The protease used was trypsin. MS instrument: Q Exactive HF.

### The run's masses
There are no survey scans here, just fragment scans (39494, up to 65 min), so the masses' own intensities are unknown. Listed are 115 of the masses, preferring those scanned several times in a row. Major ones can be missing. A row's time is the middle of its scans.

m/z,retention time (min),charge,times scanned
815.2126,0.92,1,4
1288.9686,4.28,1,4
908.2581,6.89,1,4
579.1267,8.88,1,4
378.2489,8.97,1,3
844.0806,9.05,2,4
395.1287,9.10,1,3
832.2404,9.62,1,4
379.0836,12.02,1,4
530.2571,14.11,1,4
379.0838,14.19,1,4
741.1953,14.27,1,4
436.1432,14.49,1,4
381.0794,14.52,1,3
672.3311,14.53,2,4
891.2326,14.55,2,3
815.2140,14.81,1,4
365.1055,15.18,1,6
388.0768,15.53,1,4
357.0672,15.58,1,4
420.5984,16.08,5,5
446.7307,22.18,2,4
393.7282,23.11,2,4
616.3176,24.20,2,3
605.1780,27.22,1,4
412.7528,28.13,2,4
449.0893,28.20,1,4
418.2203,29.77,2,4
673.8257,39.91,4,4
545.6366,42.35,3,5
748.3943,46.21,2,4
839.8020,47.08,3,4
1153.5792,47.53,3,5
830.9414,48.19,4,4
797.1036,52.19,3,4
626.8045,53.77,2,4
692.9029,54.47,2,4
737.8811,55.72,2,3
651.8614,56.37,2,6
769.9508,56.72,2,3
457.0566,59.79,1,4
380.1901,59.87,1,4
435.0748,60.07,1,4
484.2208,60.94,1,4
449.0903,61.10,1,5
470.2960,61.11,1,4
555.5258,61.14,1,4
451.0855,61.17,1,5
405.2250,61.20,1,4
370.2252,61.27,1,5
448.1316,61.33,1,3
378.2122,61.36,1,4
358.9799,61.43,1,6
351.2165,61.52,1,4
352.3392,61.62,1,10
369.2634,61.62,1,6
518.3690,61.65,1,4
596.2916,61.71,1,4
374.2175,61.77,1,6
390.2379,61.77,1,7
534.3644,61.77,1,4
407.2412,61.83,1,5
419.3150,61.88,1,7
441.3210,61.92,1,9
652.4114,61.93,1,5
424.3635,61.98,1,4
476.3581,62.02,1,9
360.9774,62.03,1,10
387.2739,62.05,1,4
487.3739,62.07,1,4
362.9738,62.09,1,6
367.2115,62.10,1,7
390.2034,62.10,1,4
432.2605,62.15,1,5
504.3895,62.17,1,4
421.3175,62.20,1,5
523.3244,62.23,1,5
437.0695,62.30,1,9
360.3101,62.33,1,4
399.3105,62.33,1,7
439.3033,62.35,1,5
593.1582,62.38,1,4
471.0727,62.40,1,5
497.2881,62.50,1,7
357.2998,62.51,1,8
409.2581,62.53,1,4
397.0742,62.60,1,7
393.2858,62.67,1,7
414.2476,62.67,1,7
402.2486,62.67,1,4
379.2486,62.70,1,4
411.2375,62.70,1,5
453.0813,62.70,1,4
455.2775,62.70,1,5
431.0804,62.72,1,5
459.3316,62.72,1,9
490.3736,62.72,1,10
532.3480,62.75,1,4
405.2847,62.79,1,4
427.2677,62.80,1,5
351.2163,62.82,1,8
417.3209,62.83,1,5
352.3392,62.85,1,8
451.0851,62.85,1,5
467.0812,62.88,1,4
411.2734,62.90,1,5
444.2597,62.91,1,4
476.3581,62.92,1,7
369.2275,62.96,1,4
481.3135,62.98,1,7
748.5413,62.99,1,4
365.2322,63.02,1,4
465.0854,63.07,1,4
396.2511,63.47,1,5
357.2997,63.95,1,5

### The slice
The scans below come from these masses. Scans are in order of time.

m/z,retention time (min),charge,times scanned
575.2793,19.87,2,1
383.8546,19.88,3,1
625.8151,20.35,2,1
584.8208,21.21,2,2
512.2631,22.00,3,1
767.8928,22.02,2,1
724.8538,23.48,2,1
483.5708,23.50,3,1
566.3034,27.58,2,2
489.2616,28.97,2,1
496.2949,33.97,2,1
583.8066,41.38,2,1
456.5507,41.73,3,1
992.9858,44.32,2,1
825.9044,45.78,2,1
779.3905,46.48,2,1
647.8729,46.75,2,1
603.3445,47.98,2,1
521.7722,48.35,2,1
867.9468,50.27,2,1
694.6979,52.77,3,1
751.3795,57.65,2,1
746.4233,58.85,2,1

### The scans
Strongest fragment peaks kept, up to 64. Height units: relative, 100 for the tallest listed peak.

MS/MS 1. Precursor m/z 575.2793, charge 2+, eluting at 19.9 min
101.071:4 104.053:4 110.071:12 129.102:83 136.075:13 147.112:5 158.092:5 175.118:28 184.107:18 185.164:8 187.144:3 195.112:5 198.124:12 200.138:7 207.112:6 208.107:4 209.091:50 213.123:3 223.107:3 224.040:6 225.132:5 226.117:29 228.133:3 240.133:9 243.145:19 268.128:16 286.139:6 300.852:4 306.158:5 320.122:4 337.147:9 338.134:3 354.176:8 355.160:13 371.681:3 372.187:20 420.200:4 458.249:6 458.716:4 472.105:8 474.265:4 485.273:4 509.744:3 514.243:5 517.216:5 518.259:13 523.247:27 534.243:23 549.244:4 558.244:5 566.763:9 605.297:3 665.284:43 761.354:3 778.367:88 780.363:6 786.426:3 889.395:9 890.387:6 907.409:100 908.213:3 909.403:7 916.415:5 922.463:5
Best candidate: NKELMNNMR
Confidence in the match: almost certain, 99%
Ion assignments:
175.118 → y1 +R
306.158 → y2 +M
420.200 → y3 +N
534.243 → y4 +N
665.284 → y5 +M
778.367 → y6 +L
907.409 → y7 +E
518.259 → y8^2 +K
243.145 → b2 +NK
372.187 → b3 +E
485.273 → b4 +L
158.092 → y1-NH3
517.216 → y4-NH3
889.395 → y7-H2O
890.387 → y7-NH3
509.744 → y8-NH3^2
225.132 → b2-H2O
226.117 → b2-NH3
354.176 → b3-H2O
355.160 → b3-NH3
566.763 → p-NH3^2
104.053 → M immonium

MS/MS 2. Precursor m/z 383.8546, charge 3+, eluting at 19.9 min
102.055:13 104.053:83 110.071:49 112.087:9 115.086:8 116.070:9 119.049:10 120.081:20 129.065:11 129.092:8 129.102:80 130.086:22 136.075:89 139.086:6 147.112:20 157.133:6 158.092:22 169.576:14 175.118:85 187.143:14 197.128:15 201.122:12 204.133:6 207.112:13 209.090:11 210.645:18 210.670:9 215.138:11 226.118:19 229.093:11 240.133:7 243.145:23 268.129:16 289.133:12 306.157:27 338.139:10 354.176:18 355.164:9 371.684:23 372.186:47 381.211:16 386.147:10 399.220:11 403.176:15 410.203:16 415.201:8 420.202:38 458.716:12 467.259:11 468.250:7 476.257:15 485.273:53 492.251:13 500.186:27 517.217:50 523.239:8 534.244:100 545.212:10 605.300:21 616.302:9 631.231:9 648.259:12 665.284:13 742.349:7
The same neutral mass as scan 1, at another charge and at about the same time. Shared peaks include scan 1's b2, b3, b4, y1, y2, y3, y4 and y5.
Best candidate: NKELMNNMR
Confidence in the match: almost certain, 99%
Ion assignments:
175.118 → y1 +R
306.157 → y2 +M
420.202 → y3 +N
534.244 → y4 +N
665.284 → y5 +M
243.145 → b2 +NK
372.186 → b3 +E
485.273 → b4 +L
616.302 → b5 +M
158.092 → y1-NH3
289.133 → y2-NH3
403.176 → y3-NH3
517.217 → y4-NH3
648.259 → y5-NH3
226.118 → b2-NH3
354.176 → b3-H2O
355.164 → b3-NH3
467.259 → b4-H2O
468.250 → b4-NH3
229.093 → internal NN
102.055 → E immonium
104.053 → M immonium
112.087 → R-NH3 immonium

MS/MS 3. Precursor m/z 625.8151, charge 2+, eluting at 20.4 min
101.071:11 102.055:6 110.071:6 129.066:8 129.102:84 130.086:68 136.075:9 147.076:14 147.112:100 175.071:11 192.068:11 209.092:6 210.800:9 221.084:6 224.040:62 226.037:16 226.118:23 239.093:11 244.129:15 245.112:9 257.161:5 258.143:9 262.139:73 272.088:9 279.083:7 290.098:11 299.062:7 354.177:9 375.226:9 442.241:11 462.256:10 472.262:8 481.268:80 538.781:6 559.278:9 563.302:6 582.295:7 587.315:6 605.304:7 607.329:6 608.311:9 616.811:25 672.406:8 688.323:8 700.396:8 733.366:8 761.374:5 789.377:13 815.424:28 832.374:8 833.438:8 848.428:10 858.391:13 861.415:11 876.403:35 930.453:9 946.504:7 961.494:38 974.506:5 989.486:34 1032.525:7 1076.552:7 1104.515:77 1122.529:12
Best candidate: SSDLRETSLDK
Confidence in the match: almost certain, 99%
Ion assignments:
147.112 → y1 +K
262.139 → y2 +D
375.226 → y3 +L
462.256 → y4 +S
563.302 → y5 +T
481.268 → y8^2 +LRE
1076.552 → y9 +D
538.781 → y9^2
582.295 → y10^2 +S
175.071 → b2 +SS
290.098 → b3 +D
559.278 → b5 +LR
688.323 → b6 +E
789.377 → b7 +T
876.403 → b8 +S
989.486 → b9 +L
1104.515 → b10 +D
129.102 → y1-H2O
130.086 → y1-NH3
244.129 → y2-H2O
245.112 → y2-NH3
472.262 → y8-H2O^2
272.088 → b3-H2O
858.391 → b8-H2O
147.076 → a2
761.374 → a7
961.494 → a9
616.811 → p-H2O^2
102.055 → E immonium

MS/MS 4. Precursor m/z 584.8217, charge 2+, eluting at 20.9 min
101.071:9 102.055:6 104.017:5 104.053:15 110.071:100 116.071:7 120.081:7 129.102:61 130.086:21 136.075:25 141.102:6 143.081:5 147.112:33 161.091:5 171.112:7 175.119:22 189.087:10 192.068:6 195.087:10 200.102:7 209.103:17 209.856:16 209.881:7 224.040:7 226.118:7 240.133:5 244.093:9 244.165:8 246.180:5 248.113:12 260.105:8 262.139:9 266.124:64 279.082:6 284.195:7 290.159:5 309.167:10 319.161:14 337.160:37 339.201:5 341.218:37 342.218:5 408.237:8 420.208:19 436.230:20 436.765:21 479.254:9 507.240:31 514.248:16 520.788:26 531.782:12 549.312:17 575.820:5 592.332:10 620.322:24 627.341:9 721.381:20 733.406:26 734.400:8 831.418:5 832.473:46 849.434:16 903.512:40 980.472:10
Best candidate: AGHAVLISTGDK
Confidence in the match: almost certain, 99%
Ion assignments:
147.112 → y1 +K
262.139 → y2 +D
319.161 → y3 +G
420.208 → y4 +T
507.240 → y5 +S
620.322 → y6 +I
733.406 → y7 +L
832.473 → y8 +V
903.512 → y9 +A
520.788 → y10^2 +H
266.124 → b3 +AGH
337.160 → b4 +A
436.230 → b5 +V
549.312 → b6 +L
129.102 → y1-H2O
130.086 → y1-NH3
248.113 → b3-H2O
101.071 → a2
309.167 → a4
408.237 → a5
161.091 → internal ST-CO
171.112 → internal AV
189.087 → internal ST
195.087 → internal GH
209.103 → internal HA
284.195 → internal AVL
110.071 → H immonium

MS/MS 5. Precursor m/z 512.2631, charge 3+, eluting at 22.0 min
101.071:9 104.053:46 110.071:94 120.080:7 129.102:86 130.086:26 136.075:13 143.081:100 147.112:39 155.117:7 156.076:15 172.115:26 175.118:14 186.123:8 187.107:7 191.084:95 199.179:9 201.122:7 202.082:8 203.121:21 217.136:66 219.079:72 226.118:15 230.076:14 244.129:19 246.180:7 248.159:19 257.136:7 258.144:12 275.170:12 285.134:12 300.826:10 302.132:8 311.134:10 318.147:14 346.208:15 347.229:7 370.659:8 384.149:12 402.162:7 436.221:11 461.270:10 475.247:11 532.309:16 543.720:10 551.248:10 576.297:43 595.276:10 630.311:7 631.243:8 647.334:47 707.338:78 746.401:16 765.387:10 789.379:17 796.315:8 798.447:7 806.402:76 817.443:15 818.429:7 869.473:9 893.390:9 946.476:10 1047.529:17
Best candidate: MIDKTEAVDANTVK
Confidence in the match: almost certain, 99%
Ion assignments:
147.112 → y1 +K
246.180 → y2 +V
347.229 → y3 +T
461.270 → y4 +N
532.309 → y5 +A
647.334 → y6 +D
746.401 → y7 +V
817.443 → y8 +A
946.476 → y9 +E
1047.529 → y10 +T
789.379 → b7
129.102 → y1-H2O
130.086 → y1-NH3
258.144 → y5-NH3^2
630.311 → y6-NH3
217.136 → a2
302.132 → internal TEA
402.162 → internal DANT
104.053 → M immonium
Probable second peptide in the scan: SMVMTEAQK, charge 2, m/z 512.74; its peaks: b2 219.079, y2 275.170, b3 318.147, y3 346.208, y4 475.247, y5 576.297, y6 707.338, y7 806.402

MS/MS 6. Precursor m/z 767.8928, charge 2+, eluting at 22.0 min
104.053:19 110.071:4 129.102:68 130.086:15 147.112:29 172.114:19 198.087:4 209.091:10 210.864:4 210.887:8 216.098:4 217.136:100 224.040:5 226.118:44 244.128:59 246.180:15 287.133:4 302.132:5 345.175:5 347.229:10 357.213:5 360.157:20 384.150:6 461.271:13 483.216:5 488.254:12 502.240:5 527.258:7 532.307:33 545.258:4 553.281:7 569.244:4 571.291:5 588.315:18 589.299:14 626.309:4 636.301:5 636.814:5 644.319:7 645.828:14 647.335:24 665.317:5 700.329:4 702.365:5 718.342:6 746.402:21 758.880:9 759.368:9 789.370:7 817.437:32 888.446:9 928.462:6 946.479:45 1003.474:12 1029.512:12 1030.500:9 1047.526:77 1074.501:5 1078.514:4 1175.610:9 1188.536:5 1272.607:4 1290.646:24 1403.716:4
Same neutral mass as scan 5, in a different charge state and at about the same time. Shared peaks include scan 5's y3, y4, y5, y6, y7, y8, y9 and y10.
Best candidate: MIDKTEAVDANTVK
Confidence in the match: almost certain, 99%
Ion assignments:
147.112 → y1 +K
246.180 → y2 +V
347.229 → y3 +T
461.271 → y4 +N
532.307 → y5 +A
647.335 → y6 +D
746.402 → y7 +V
817.437 → y8 +A
946.479 → y9 +E
1047.526 → y10 +T
588.315 → y11^2 +K
1290.646 → y12 +D
645.828 → y12^2
702.365 → y13^2 +I
360.157 → b3 +MID
488.254 → b4 +K
589.299 → b5 +T
718.342 → b6 +E
789.370 → b7 +A
888.446 → b8 +V
1003.474 → b9 +D
502.240 → b9^2
1074.501 → b10 +A
129.102 → y1-H2O
130.086 → y1-NH3
928.462 → y9-H2O
1029.512 → y10-H2O
1030.500 → y10-NH3
571.291 → b5-H2O
700.329 → b6-H2O
636.301 → b12-H2O^2
217.136 → a2
758.880 → p-H2O^2
198.087 → internal NT-H2O
216.098 → internal NT
244.128 → internal DK
287.133 → internal ANT
302.132 → internal TEA
345.175 → internal DKT
357.213 → internal IDK
104.053 → M immonium

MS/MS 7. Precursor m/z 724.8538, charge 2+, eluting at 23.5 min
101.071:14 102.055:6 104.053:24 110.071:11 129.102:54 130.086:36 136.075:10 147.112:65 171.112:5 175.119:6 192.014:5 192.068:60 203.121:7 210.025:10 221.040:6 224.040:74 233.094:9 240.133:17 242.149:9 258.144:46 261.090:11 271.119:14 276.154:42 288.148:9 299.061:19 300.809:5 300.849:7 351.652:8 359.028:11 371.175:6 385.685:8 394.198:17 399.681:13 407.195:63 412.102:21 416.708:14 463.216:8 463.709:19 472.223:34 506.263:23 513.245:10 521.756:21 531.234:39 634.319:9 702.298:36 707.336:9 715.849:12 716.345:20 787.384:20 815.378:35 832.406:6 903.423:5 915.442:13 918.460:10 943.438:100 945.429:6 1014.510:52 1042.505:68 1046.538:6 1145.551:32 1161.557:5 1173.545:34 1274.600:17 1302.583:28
Best candidate: MRQDGNLQVMEK
Confidence in the match: about even, 50%
Alternative assignments: MRQDGNIQVMEK [about even, 50%]
The I/L forms fit the peaks equally well.
Ion assignments for the leading candidate:
147.112 → y1 +K
276.154 → y2 +E
407.195 → y3 +M
506.263 → y4 +V
634.319 → y5 +Q
918.460 → y8 +GNL
1161.557 → y10 +QD
288.148 → b2 +MR
531.234 → b4 +QD
702.298 → b6 +GN
351.652 → b6^2
815.378 → b7 +L
943.438 → b8 +Q
472.223 → b8^2
1042.505 → b9 +V
521.756 → b9^2
1173.545 → b10 +M
1302.583 → b11 +E
129.102 → y1-H2O
130.086 → y1-NH3
258.144 → y2-H2O
271.119 → b2-NH3
399.681 → b7-NH3^2
463.216 → b8-H2O^2
463.709 → b8-NH3^2
513.245 → b9-NH3^2
787.384 → a7
915.442 → a8
1014.510 → a9
1145.551 → a10
1274.600 → a11
715.849 → p-H2O^2
233.094 → internal ME-CO
242.149 → internal LQ
261.090 → internal ME
101.071 → Q immonium
102.055 → E immonium
104.053 → M immonium
716.345 → p-H2O^2 iso1

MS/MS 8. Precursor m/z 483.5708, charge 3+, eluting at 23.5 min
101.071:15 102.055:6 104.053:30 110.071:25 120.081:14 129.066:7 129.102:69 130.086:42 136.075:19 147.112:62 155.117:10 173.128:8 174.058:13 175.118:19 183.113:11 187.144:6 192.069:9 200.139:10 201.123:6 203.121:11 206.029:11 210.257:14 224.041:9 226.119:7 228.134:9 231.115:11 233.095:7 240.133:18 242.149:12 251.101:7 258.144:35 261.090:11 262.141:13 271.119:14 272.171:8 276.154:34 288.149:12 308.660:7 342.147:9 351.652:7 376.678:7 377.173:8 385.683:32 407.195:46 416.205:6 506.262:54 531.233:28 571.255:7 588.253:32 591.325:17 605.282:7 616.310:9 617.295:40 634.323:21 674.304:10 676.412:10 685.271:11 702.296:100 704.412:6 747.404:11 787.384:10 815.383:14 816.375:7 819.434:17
Best candidate: MRQDGNLQVMEK
Confidence in the match: about even, 50%
Alternative assignments: MRQDGNIQVMEK [about even, 50%]
The I/L forms fit the peaks equally well.
Ion assignments for the leading candidate:
147.112 → y1 +K
276.154 → y2 +E
407.195 → y3 +M
506.262 → y4 +V
634.323 → y5 +Q
747.404 → y6 +L
288.149 → b2 +MR
416.205 → b3 +Q
531.233 → b4 +D
588.253 → b5 +G
702.296 → b6 +N
351.652 → b6^2
815.383 → b7 +L
129.102 → y1-H2O
130.086 → y1-NH3
258.144 → y2-H2O
616.310 → y5-H2O
617.295 → y5-NH3
308.660 → y5-H2O^2
271.119 → b2-NH3
685.271 → b6-NH3
674.304 → a6
787.384 → a7
200.139 → internal NL-CO
203.121 → internal VM-CO
228.134 → internal NL
231.115 → internal VM
233.095 → internal ME-CO
242.149 → internal LQ
261.090 → internal ME
101.071 → Q immonium
102.055 → E immonium
104.053 → M immonium

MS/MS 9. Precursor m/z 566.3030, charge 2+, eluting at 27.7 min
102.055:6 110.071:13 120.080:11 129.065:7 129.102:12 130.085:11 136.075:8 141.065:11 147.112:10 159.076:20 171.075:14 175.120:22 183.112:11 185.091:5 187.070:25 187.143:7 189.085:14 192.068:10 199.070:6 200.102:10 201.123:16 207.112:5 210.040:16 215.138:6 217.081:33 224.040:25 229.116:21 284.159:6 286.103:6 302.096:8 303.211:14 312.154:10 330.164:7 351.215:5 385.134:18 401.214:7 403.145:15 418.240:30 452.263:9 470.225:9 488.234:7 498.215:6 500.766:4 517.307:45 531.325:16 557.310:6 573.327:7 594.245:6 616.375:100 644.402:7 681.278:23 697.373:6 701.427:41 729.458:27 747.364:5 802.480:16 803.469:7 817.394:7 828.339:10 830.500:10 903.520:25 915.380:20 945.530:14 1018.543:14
Best candidate: GEDTIVVTAAR
Confidence in the match: almost certain, 99%
Ion assignments:
175.120 → y1 +R
418.240 → y4 +TAA
517.307 → y5 +V
616.375 → y6 +V
729.458 → y7 +I
830.500 → y8 +T
945.530 → y9 +D
187.070 → b2 +GE
302.096 → b3 +D
403.145 → b4 +T
401.214 → y4-NH3
385.134 → b4-H2O
498.215 → b5-H2O
159.076 → a2
102.055 → E immonium
Probable second peptide in the scan: LDTTGLIDRK, charge 2, m/z 566.32; its peaks: y1 147.112, b2 229.116, y2 303.211, b3 330.164, b5 488.234, y4 531.325, y5 644.402, y6 701.427, y8 903.520, y9 1018.543

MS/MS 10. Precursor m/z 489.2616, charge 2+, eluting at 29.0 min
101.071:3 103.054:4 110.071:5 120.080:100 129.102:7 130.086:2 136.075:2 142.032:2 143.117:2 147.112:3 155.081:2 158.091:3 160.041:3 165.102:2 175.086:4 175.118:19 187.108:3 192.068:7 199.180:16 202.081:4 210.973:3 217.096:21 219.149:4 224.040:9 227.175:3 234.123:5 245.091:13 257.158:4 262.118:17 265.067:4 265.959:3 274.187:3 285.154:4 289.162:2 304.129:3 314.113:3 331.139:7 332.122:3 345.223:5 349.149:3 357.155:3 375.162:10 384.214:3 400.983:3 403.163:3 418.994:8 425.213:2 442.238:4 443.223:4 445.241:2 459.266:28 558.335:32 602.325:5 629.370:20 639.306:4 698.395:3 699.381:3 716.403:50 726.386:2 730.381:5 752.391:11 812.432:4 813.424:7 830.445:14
Best candidate: FNSAVNAVR
Confidence in the match: almost certain, 99%
Ion assignments:
175.118 → y1 +R
274.187 → y2 +V
345.223 → y3 +A
459.266 → y4 +N
558.335 → y5 +V
629.370 → y6 +A
716.403 → y7 +S
830.445 → y8 +N
262.118 → b2 +FN
349.149 → b3 +S
158.091 → y1-NH3
257.158 → y2-NH3
442.238 → y4-NH3
698.395 → y7-H2O
699.381 → y7-NH3
812.432 → y8-H2O
813.424 → y8-NH3
245.091 → b2-NH3
331.139 → b3-H2O
332.122 → b3-NH3
403.163 → b4-NH3
234.123 → a2
202.081 → internal NS
285.154 → internal AVN
120.080 → F immonium

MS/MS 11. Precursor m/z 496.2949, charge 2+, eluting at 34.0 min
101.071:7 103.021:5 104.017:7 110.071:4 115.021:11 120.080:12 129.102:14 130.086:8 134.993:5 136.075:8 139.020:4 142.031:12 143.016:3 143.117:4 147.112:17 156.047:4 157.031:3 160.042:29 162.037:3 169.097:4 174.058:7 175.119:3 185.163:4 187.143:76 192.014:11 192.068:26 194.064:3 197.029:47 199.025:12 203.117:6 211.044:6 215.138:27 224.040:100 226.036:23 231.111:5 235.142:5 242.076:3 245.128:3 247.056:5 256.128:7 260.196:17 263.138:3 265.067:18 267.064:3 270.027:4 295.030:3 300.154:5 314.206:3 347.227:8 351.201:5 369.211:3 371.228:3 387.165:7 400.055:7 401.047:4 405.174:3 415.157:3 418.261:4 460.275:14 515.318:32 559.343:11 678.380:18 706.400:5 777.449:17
Best candidate: TLVYPASLK
Confidence in the match: almost certain, 99%
Ion assignments:
147.112 → y1 +K
260.196 → y2 +L
347.227 → y3 +S
418.261 → y4 +A
515.318 → y5 +P
678.380 → y6 +Y
777.449 → y7 +V
215.138 → b2 +TL
314.206 → b3 +V
129.102 → y1-H2O
130.086 → y1-NH3
187.143 → a2
256.128 → internal PAS
369.211 → internal PASL
136.075 → Y immonium

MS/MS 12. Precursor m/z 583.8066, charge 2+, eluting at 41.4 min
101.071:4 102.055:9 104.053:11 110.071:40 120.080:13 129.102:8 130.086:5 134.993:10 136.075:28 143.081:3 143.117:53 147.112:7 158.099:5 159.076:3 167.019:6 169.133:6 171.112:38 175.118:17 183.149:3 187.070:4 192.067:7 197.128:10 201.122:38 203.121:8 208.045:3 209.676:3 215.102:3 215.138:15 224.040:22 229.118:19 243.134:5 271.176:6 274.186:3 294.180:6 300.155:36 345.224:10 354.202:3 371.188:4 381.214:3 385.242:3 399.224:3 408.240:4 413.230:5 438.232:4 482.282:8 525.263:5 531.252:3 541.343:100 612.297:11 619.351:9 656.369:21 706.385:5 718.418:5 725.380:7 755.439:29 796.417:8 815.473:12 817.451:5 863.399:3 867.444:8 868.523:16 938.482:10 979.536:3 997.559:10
Best candidate: DIAAAISSGSFK
Confidence in the match: almost certain, 99%
Ion assignments:
147.112 → y1 +K
294.180 → y2 +F
381.214 → y3 +S
438.232 → y4 +G
525.263 → y5 +S
612.297 → y6 +S
725.380 → y7 +I
796.417 → y8 +A
938.482 → y10 +AA
229.118 → b2 +DI
300.155 → b3 +A
371.188 → b4 +A
129.102 → y1-H2O
130.086 → y1-NH3
201.122 → a2
120.080 → F immonium
Probable second peptide in the scan: GIEIVDPVAVR, charge 2, m/z 584.34; its peaks: b2 171.112, y1 175.118, y2 274.186, y3 345.224, y5 541.343, y6 656.369, y7 755.439, y8 868.523, y9 997.559

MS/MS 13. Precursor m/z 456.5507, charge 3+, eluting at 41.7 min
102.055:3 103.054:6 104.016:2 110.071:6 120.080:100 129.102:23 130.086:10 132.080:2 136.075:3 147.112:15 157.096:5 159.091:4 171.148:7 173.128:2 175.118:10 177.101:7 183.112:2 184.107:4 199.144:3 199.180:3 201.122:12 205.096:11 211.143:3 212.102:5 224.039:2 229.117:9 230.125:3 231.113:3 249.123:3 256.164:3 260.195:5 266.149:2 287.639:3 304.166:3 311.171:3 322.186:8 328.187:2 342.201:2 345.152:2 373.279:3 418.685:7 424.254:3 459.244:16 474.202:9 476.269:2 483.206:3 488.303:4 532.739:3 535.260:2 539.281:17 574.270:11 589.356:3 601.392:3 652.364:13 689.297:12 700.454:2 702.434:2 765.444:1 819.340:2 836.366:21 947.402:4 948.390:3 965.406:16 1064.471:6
Best candidate: FGVVEFDDHFR
Confidence in the match: almost certain, 99%
Ion assignments:
175.118 → y1 +R
322.186 → y2 +F
459.244 → y3 +H
230.125 → y3^2
574.270 → y4 +D
287.639 → y4^2
689.297 → y5 +D
345.152 → y5^2
836.366 → y6 +F
418.685 → y6^2
965.406 → y7 +E
483.206 → y7^2
1064.471 → y8 +V
532.739 → y8^2
205.096 → b2 +FG
304.166 → b3 +V
819.340 → y6-NH3
947.402 → y7-H2O
474.202 → y7-H2O^2
177.101 → a2
129.102 → internal GV-CO
157.096 → internal GV
171.148 → internal VV-CO
199.144 → internal VV
201.122 → internal VE-CO
229.117 → internal VE
256.164 → internal GVV
328.187 → internal VVE
102.055 → E immonium
110.071 → H immonium
120.080 → F immonium

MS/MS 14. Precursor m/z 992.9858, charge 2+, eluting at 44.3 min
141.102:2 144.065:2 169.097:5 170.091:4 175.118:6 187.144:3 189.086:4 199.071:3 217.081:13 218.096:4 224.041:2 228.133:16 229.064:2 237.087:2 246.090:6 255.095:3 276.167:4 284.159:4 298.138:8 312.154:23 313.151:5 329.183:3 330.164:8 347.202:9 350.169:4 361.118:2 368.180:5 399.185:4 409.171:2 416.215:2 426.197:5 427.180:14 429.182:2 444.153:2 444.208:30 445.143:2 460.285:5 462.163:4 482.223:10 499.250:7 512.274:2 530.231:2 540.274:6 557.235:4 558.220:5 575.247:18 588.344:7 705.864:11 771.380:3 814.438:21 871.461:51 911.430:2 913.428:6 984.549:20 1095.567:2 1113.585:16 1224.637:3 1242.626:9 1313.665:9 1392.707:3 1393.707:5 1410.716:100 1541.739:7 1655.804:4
Best candidate: DTINMPAEELGPEQLATR
Confidence in the match: almost certain, 99%
Ion assignments:
175.118 → y1 +R
276.167 → y2 +T
347.202 → y3 +A
460.285 → y4 +L
588.344 → y5 +Q
814.438 → y7 +PE
871.461 → y8 +G
984.549 → y9 +L
1113.585 → y10 +E
1242.626 → y11 +E
1313.665 → y12 +A
1410.716 → y13 +P
705.864 → y13^2
771.380 → y14^2 +M
1655.804 → y15 +N
217.081 → b2 +DT
330.164 → b3 +I
444.208 → b4 +N
575.247 → b5 +M
1095.567 → y10-H2O
1392.707 → y13-H2O
199.071 → b2-H2O
312.154 → b3-H2O
426.197 → b4-H2O
427.180 → b4-NH3
557.235 → b5-H2O
558.220 → b5-NH3
189.086 → a2
416.215 → a4
141.102 → internal PA-CO
169.097 → internal PA
218.096 → internal NM-CO
228.133 → internal IN
246.090 → internal NM
298.138 → internal PAE
329.183 → internal TIN
429.182 → internal MPAE
1393.707 → y13-H2O iso1

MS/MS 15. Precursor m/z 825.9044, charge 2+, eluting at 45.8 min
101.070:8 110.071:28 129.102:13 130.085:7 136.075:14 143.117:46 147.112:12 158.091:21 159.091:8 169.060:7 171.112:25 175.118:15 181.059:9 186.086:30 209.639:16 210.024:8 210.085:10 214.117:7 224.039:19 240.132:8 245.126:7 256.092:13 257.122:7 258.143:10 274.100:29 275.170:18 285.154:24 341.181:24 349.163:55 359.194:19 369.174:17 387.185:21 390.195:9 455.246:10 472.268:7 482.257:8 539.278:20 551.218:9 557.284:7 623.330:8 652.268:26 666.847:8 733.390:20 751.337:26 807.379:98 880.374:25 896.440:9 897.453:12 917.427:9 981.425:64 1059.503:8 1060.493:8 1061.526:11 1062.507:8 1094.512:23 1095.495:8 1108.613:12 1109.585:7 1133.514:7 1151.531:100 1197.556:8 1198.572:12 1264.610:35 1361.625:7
Best candidate: ESGLLGLTEVTSDC[+71.0371]R
Confidence in the match: highly likely, 90%
Ion assignments:
175.118 → y1 +R
349.163 → y2 +C[+71.0371]
551.218 → y4 +SD
652.268 → y5 +T
751.337 → y6 +V
880.374 → y7 +E
981.425 → y8 +T
1094.512 → y9 +L
1151.531 → y10 +G
1264.610 → y11 +L
274.100 → b3 +ESG
387.185 → b4 +L
557.284 → b6 +LG
158.091 → y1-NH3
1133.514 → y10-H2O
256.092 → b3-H2O
369.174 → b4-H2O
482.257 → b5-H2O
539.278 → b6-H2O
143.117 → internal GL-CO
171.112 → internal GL
240.132 → internal SGL-H2O
258.143 → internal SGL

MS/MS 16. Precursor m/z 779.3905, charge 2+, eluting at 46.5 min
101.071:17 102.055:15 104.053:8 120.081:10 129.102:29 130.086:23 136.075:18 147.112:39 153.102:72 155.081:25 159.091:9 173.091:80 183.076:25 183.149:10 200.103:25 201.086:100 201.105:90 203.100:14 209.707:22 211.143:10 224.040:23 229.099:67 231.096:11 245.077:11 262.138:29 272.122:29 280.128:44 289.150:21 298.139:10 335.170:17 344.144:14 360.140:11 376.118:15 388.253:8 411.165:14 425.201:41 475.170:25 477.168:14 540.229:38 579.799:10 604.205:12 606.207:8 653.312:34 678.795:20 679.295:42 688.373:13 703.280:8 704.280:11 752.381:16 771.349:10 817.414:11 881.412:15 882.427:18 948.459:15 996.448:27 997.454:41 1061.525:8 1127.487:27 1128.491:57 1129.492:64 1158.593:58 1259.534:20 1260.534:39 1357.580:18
Best candidate: AEAQPLMENWLQK
Confidence in the match: almost certain, 99%
Ion assignments:
147.112 → y1 +K
388.253 → y3 +LQ
688.373 → y5 +NW
817.414 → y6 +E
948.459 → y7 +M
1158.593 → y9 +PL
579.799 → y9^2
201.086 → b2 +AE
272.122 → b3 +A
129.102 → y1-H2O
130.086 → y1-NH3
183.076 → b2-H2O
173.091 → a2
771.349 → internal PLMENW
101.071 → Q immonium
102.055 → E immonium
104.053 → M immonium
159.091 → W immonium
Probable second peptide in the scan: EAPMMDEVLDYDK, charge 2, m/z 778.34; its peaks: y2 262.138, b3 298.139, y3 425.201, y4 540.229, y5 653.312, y6 752.381, y8 996.448, y9 1127.487

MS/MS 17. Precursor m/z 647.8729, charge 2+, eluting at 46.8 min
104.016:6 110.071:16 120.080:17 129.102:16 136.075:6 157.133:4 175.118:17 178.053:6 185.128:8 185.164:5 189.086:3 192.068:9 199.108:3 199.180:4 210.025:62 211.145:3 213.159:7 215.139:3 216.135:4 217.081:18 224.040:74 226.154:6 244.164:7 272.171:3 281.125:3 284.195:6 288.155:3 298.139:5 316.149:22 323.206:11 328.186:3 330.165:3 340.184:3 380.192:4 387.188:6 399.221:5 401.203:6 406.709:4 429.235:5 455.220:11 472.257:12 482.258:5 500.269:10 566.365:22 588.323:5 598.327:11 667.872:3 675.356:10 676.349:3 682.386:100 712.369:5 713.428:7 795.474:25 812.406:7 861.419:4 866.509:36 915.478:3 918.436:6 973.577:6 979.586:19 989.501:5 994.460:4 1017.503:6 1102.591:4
Best candidate: TDVLALPLPAER
Confidence in the match: almost certain, 99%
Ion assignments:
175.118 → y1 +R
472.257 → y4 +PAE
682.386 → y6 +PL
795.474 → y7 +L
866.509 → y8 +A
979.586 → y9 +L
217.081 → b2 +TD
316.149 → b3 +V
429.235 → b4 +L
500.269 → b5 +A
455.220 → y4-NH3
298.139 → b3-H2O
482.258 → b5-H2O
973.577 → b10-H2O
189.086 → a2
288.155 → a3
157.133 → internal LA-CO
185.128 → internal LA
185.164 → internal VL-CO
211.145 → internal LP
213.159 → internal VL
284.195 → internal VLA
328.186 → internal DVL
399.221 → internal DVLA

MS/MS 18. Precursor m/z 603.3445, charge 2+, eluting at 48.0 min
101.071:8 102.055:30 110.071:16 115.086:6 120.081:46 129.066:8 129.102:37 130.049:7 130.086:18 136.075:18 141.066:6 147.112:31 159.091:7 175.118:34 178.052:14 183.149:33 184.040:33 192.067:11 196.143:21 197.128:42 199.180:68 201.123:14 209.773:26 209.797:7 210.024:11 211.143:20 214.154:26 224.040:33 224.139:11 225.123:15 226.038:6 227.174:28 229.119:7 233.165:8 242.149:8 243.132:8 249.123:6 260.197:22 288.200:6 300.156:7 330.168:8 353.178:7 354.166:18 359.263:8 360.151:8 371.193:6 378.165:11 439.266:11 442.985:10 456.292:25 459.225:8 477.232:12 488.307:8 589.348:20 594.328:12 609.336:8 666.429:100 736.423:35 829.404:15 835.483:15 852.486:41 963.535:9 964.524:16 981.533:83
Best candidate: QLEVFTEVLK
Confidence in the match: almost certain, 99%
Ion assignments:
147.112 → y1 +K
260.197 → y2 +L
359.263 → y3 +V
488.307 → y4 +E
589.348 → y5 +T
736.423 → y6 +F
835.483 → y7 +V
964.524 → y8 +E
242.149 → b2 +QL
371.193 → b3 +E
129.102 → y1-H2O
130.086 → y1-NH3
224.139 → b2-H2O
225.123 → b2-NH3
353.178 → b3-H2O
354.166 → b3-NH3
829.404 → b7-H2O
101.071 → a1
214.154 → a2
594.328 → p-H2O^2
360.151 → internal FTE-H2O
378.165 → internal FTE
477.232 → internal EVFT
102.055 → E immonium
120.081 → F immonium

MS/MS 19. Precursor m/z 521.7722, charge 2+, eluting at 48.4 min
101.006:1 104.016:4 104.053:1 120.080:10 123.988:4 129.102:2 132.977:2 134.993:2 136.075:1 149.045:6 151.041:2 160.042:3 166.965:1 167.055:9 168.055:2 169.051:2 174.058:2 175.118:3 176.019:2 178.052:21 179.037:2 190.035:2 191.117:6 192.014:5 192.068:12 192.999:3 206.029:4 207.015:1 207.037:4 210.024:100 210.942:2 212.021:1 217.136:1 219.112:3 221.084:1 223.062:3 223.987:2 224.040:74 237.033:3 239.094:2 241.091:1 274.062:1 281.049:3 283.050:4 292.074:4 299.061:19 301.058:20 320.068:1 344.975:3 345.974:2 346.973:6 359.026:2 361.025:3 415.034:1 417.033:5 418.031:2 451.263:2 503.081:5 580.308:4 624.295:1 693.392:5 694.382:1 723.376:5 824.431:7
Best candidate: AFMLELYR
Confidence in the match: highly likely, 90%
Ion assignments:
175.118 → y1 +R
451.263 → y3 +LY
580.308 → y4 +E
693.392 → y5 +L
824.431 → y6 +M
219.112 → b2 +AF
191.117 → a2
104.053 → M immonium
120.080 → F immonium
136.075 → Y immonium

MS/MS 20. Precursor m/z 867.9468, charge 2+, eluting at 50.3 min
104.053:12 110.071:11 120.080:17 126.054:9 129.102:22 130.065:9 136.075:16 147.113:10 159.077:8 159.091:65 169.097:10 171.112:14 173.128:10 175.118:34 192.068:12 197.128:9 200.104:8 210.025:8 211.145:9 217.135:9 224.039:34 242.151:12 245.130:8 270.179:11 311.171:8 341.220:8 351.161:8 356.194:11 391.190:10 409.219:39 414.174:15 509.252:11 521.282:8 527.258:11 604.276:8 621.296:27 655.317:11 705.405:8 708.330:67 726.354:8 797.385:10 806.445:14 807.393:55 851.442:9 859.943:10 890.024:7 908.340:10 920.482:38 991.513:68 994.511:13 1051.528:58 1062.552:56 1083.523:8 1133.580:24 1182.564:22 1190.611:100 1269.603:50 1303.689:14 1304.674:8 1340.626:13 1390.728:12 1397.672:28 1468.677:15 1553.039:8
Best candidate: GTWSLGAAALVSPDAYR
Confidence in the match: almost certain, 99%
Ion assignments:
175.118 → y1 +R
409.219 → y3 +AY
621.296 → y5 +PD
708.330 → y6 +S
807.393 → y7 +V
920.482 → y8 +L
991.513 → y9 +A
1062.552 → y10 +A
1133.580 → y11 +A
1190.611 → y12 +G
1303.689 → y13 +L
1390.728 → y14 +S
159.077 → b2 +GT
604.276 → y5-NH3
414.174 → b4-H2O
527.258 → b5-H2O
655.317 → b7-H2O
726.354 → b8-H2O
797.385 → b9-H2O
171.112 → internal LG
242.151 → internal LGA
136.075 → Y immonium
159.091 → W immonium

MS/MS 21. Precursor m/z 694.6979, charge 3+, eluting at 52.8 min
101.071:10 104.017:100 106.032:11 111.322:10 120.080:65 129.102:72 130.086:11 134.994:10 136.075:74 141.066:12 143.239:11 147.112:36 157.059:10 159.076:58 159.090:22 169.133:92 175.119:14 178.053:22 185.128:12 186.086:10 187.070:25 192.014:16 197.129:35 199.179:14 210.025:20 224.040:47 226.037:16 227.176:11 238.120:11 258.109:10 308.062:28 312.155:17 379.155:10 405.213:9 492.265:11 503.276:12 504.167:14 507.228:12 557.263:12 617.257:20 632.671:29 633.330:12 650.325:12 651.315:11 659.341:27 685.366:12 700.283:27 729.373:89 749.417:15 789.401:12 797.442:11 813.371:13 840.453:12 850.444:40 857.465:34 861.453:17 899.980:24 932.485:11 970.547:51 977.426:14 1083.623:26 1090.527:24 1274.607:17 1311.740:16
Best candidate: DAPVDSWDLILKPENLEK
Confidence in the match: almost certain, 99%
Ion assignments:
147.112 → y1 +K
503.276 → y4 +NLE
729.373 → y6 +PE
857.465 → y7 +K
970.547 → y8 +L
1083.623 → y9 +I
1311.740 → y11 +DL
749.417 → y12^2 +W
850.444 → y14^2 +DS
899.980 → y15^2 +V
632.671 → y16^3 +P
187.070 → b2 +DA
129.102 → y1-H2O
130.086 → y1-NH3
159.076 → a2
312.155 → internal PVD
504.167 → internal DSWD
700.283 → internal PVDSWD
159.090 → W immonium

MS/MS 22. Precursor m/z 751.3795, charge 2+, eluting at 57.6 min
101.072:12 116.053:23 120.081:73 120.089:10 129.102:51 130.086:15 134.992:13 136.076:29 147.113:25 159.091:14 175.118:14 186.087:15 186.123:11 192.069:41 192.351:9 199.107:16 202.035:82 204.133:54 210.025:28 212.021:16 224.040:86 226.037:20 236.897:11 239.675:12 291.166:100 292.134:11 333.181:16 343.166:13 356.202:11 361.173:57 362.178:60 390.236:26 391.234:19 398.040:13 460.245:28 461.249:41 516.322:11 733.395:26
Best candidate: unknown

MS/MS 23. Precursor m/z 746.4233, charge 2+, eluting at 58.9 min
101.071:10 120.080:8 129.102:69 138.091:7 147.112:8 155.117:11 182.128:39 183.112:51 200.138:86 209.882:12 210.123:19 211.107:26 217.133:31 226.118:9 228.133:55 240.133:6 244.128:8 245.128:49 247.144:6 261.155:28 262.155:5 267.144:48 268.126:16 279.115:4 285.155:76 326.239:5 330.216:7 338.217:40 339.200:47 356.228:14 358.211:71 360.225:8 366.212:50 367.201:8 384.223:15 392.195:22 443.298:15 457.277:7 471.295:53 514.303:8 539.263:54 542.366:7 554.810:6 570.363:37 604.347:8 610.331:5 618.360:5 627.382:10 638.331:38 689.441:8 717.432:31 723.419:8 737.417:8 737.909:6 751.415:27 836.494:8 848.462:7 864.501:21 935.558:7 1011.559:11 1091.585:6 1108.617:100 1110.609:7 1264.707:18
Best candidate: QVGVPFIIVFMNK
Confidence in the match: almost certain, 99%
Ion assignments:
147.112 → y1 +K
261.155 → y2 +N
392.195 → y3 +M
539.263 → y4 +F
638.331 → y5 +V
751.415 → y6 +I
864.501 → y7 +I
1011.559 → y8 +F
1108.617 → y9 +P
554.810 → y9^2
604.347 → y10^2 +V
1264.707 → y11 +G
228.133 → b2 +QV
285.155 → b3 +G
384.223 → b4 +V
129.102 → y1-H2O
244.128 → y2-NH3
1091.585 → y9-NH3
210.123 → b2-H2O
211.107 → b2-NH3
267.144 → b3-H2O
268.126 → b3-NH3
366.212 → b4-H2O
610.331 → b6-H2O
723.419 → b7-H2O
836.494 → b8-H2O
101.071 → a1
200.138 → a2
356.228 → a4
737.417 → p-H2O^2
737.909 → p-NH3^2
217.133 → internal PF-CO
245.128 → internal PF
247.144 → internal VF
279.115 → internal FM
358.211 → internal PFI
360.225 → internal IVF
457.277 → internal VPFI
471.295 → internal PFII
570.363 → internal PFIIV
717.432 → internal PFIIVF
120.080 → F immonium

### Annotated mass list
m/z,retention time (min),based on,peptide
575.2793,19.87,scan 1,NKELMNNMR
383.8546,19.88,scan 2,NKELMNNMR
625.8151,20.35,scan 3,SSDLRETSLDK
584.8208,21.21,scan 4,AGHAVLISTGDK
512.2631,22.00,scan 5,MIDKTEAVDANTVK
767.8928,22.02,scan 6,MIDKTEAVDANTVK
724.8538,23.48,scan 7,MRQDGNLQVMEK (I or L uncertain)
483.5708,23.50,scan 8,MRQDGNLQVMEK (I or L uncertain)
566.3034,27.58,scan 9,GEDTIVVTAAR
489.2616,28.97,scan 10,FNSAVNAVR
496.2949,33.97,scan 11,TLVYPASLK
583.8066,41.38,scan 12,DIAAAISSGSFK
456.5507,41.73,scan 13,FGVVEFDDHFR
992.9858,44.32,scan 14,DTINMPAEELGPEQLATR
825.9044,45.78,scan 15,ESGLLGLTEVTSDC[+71.0371]R
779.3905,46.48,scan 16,AEAQPLMENWLQK
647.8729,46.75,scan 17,TDVLALPLPAER
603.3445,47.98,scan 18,QLEVFTEVLK
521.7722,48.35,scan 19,AFMLELYR
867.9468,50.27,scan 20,GTWSLGAAALVSPDAYR
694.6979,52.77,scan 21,DAPVDSWDLILKPENLEK
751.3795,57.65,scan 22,not assigned
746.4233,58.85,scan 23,QVGVPFIIVFMNK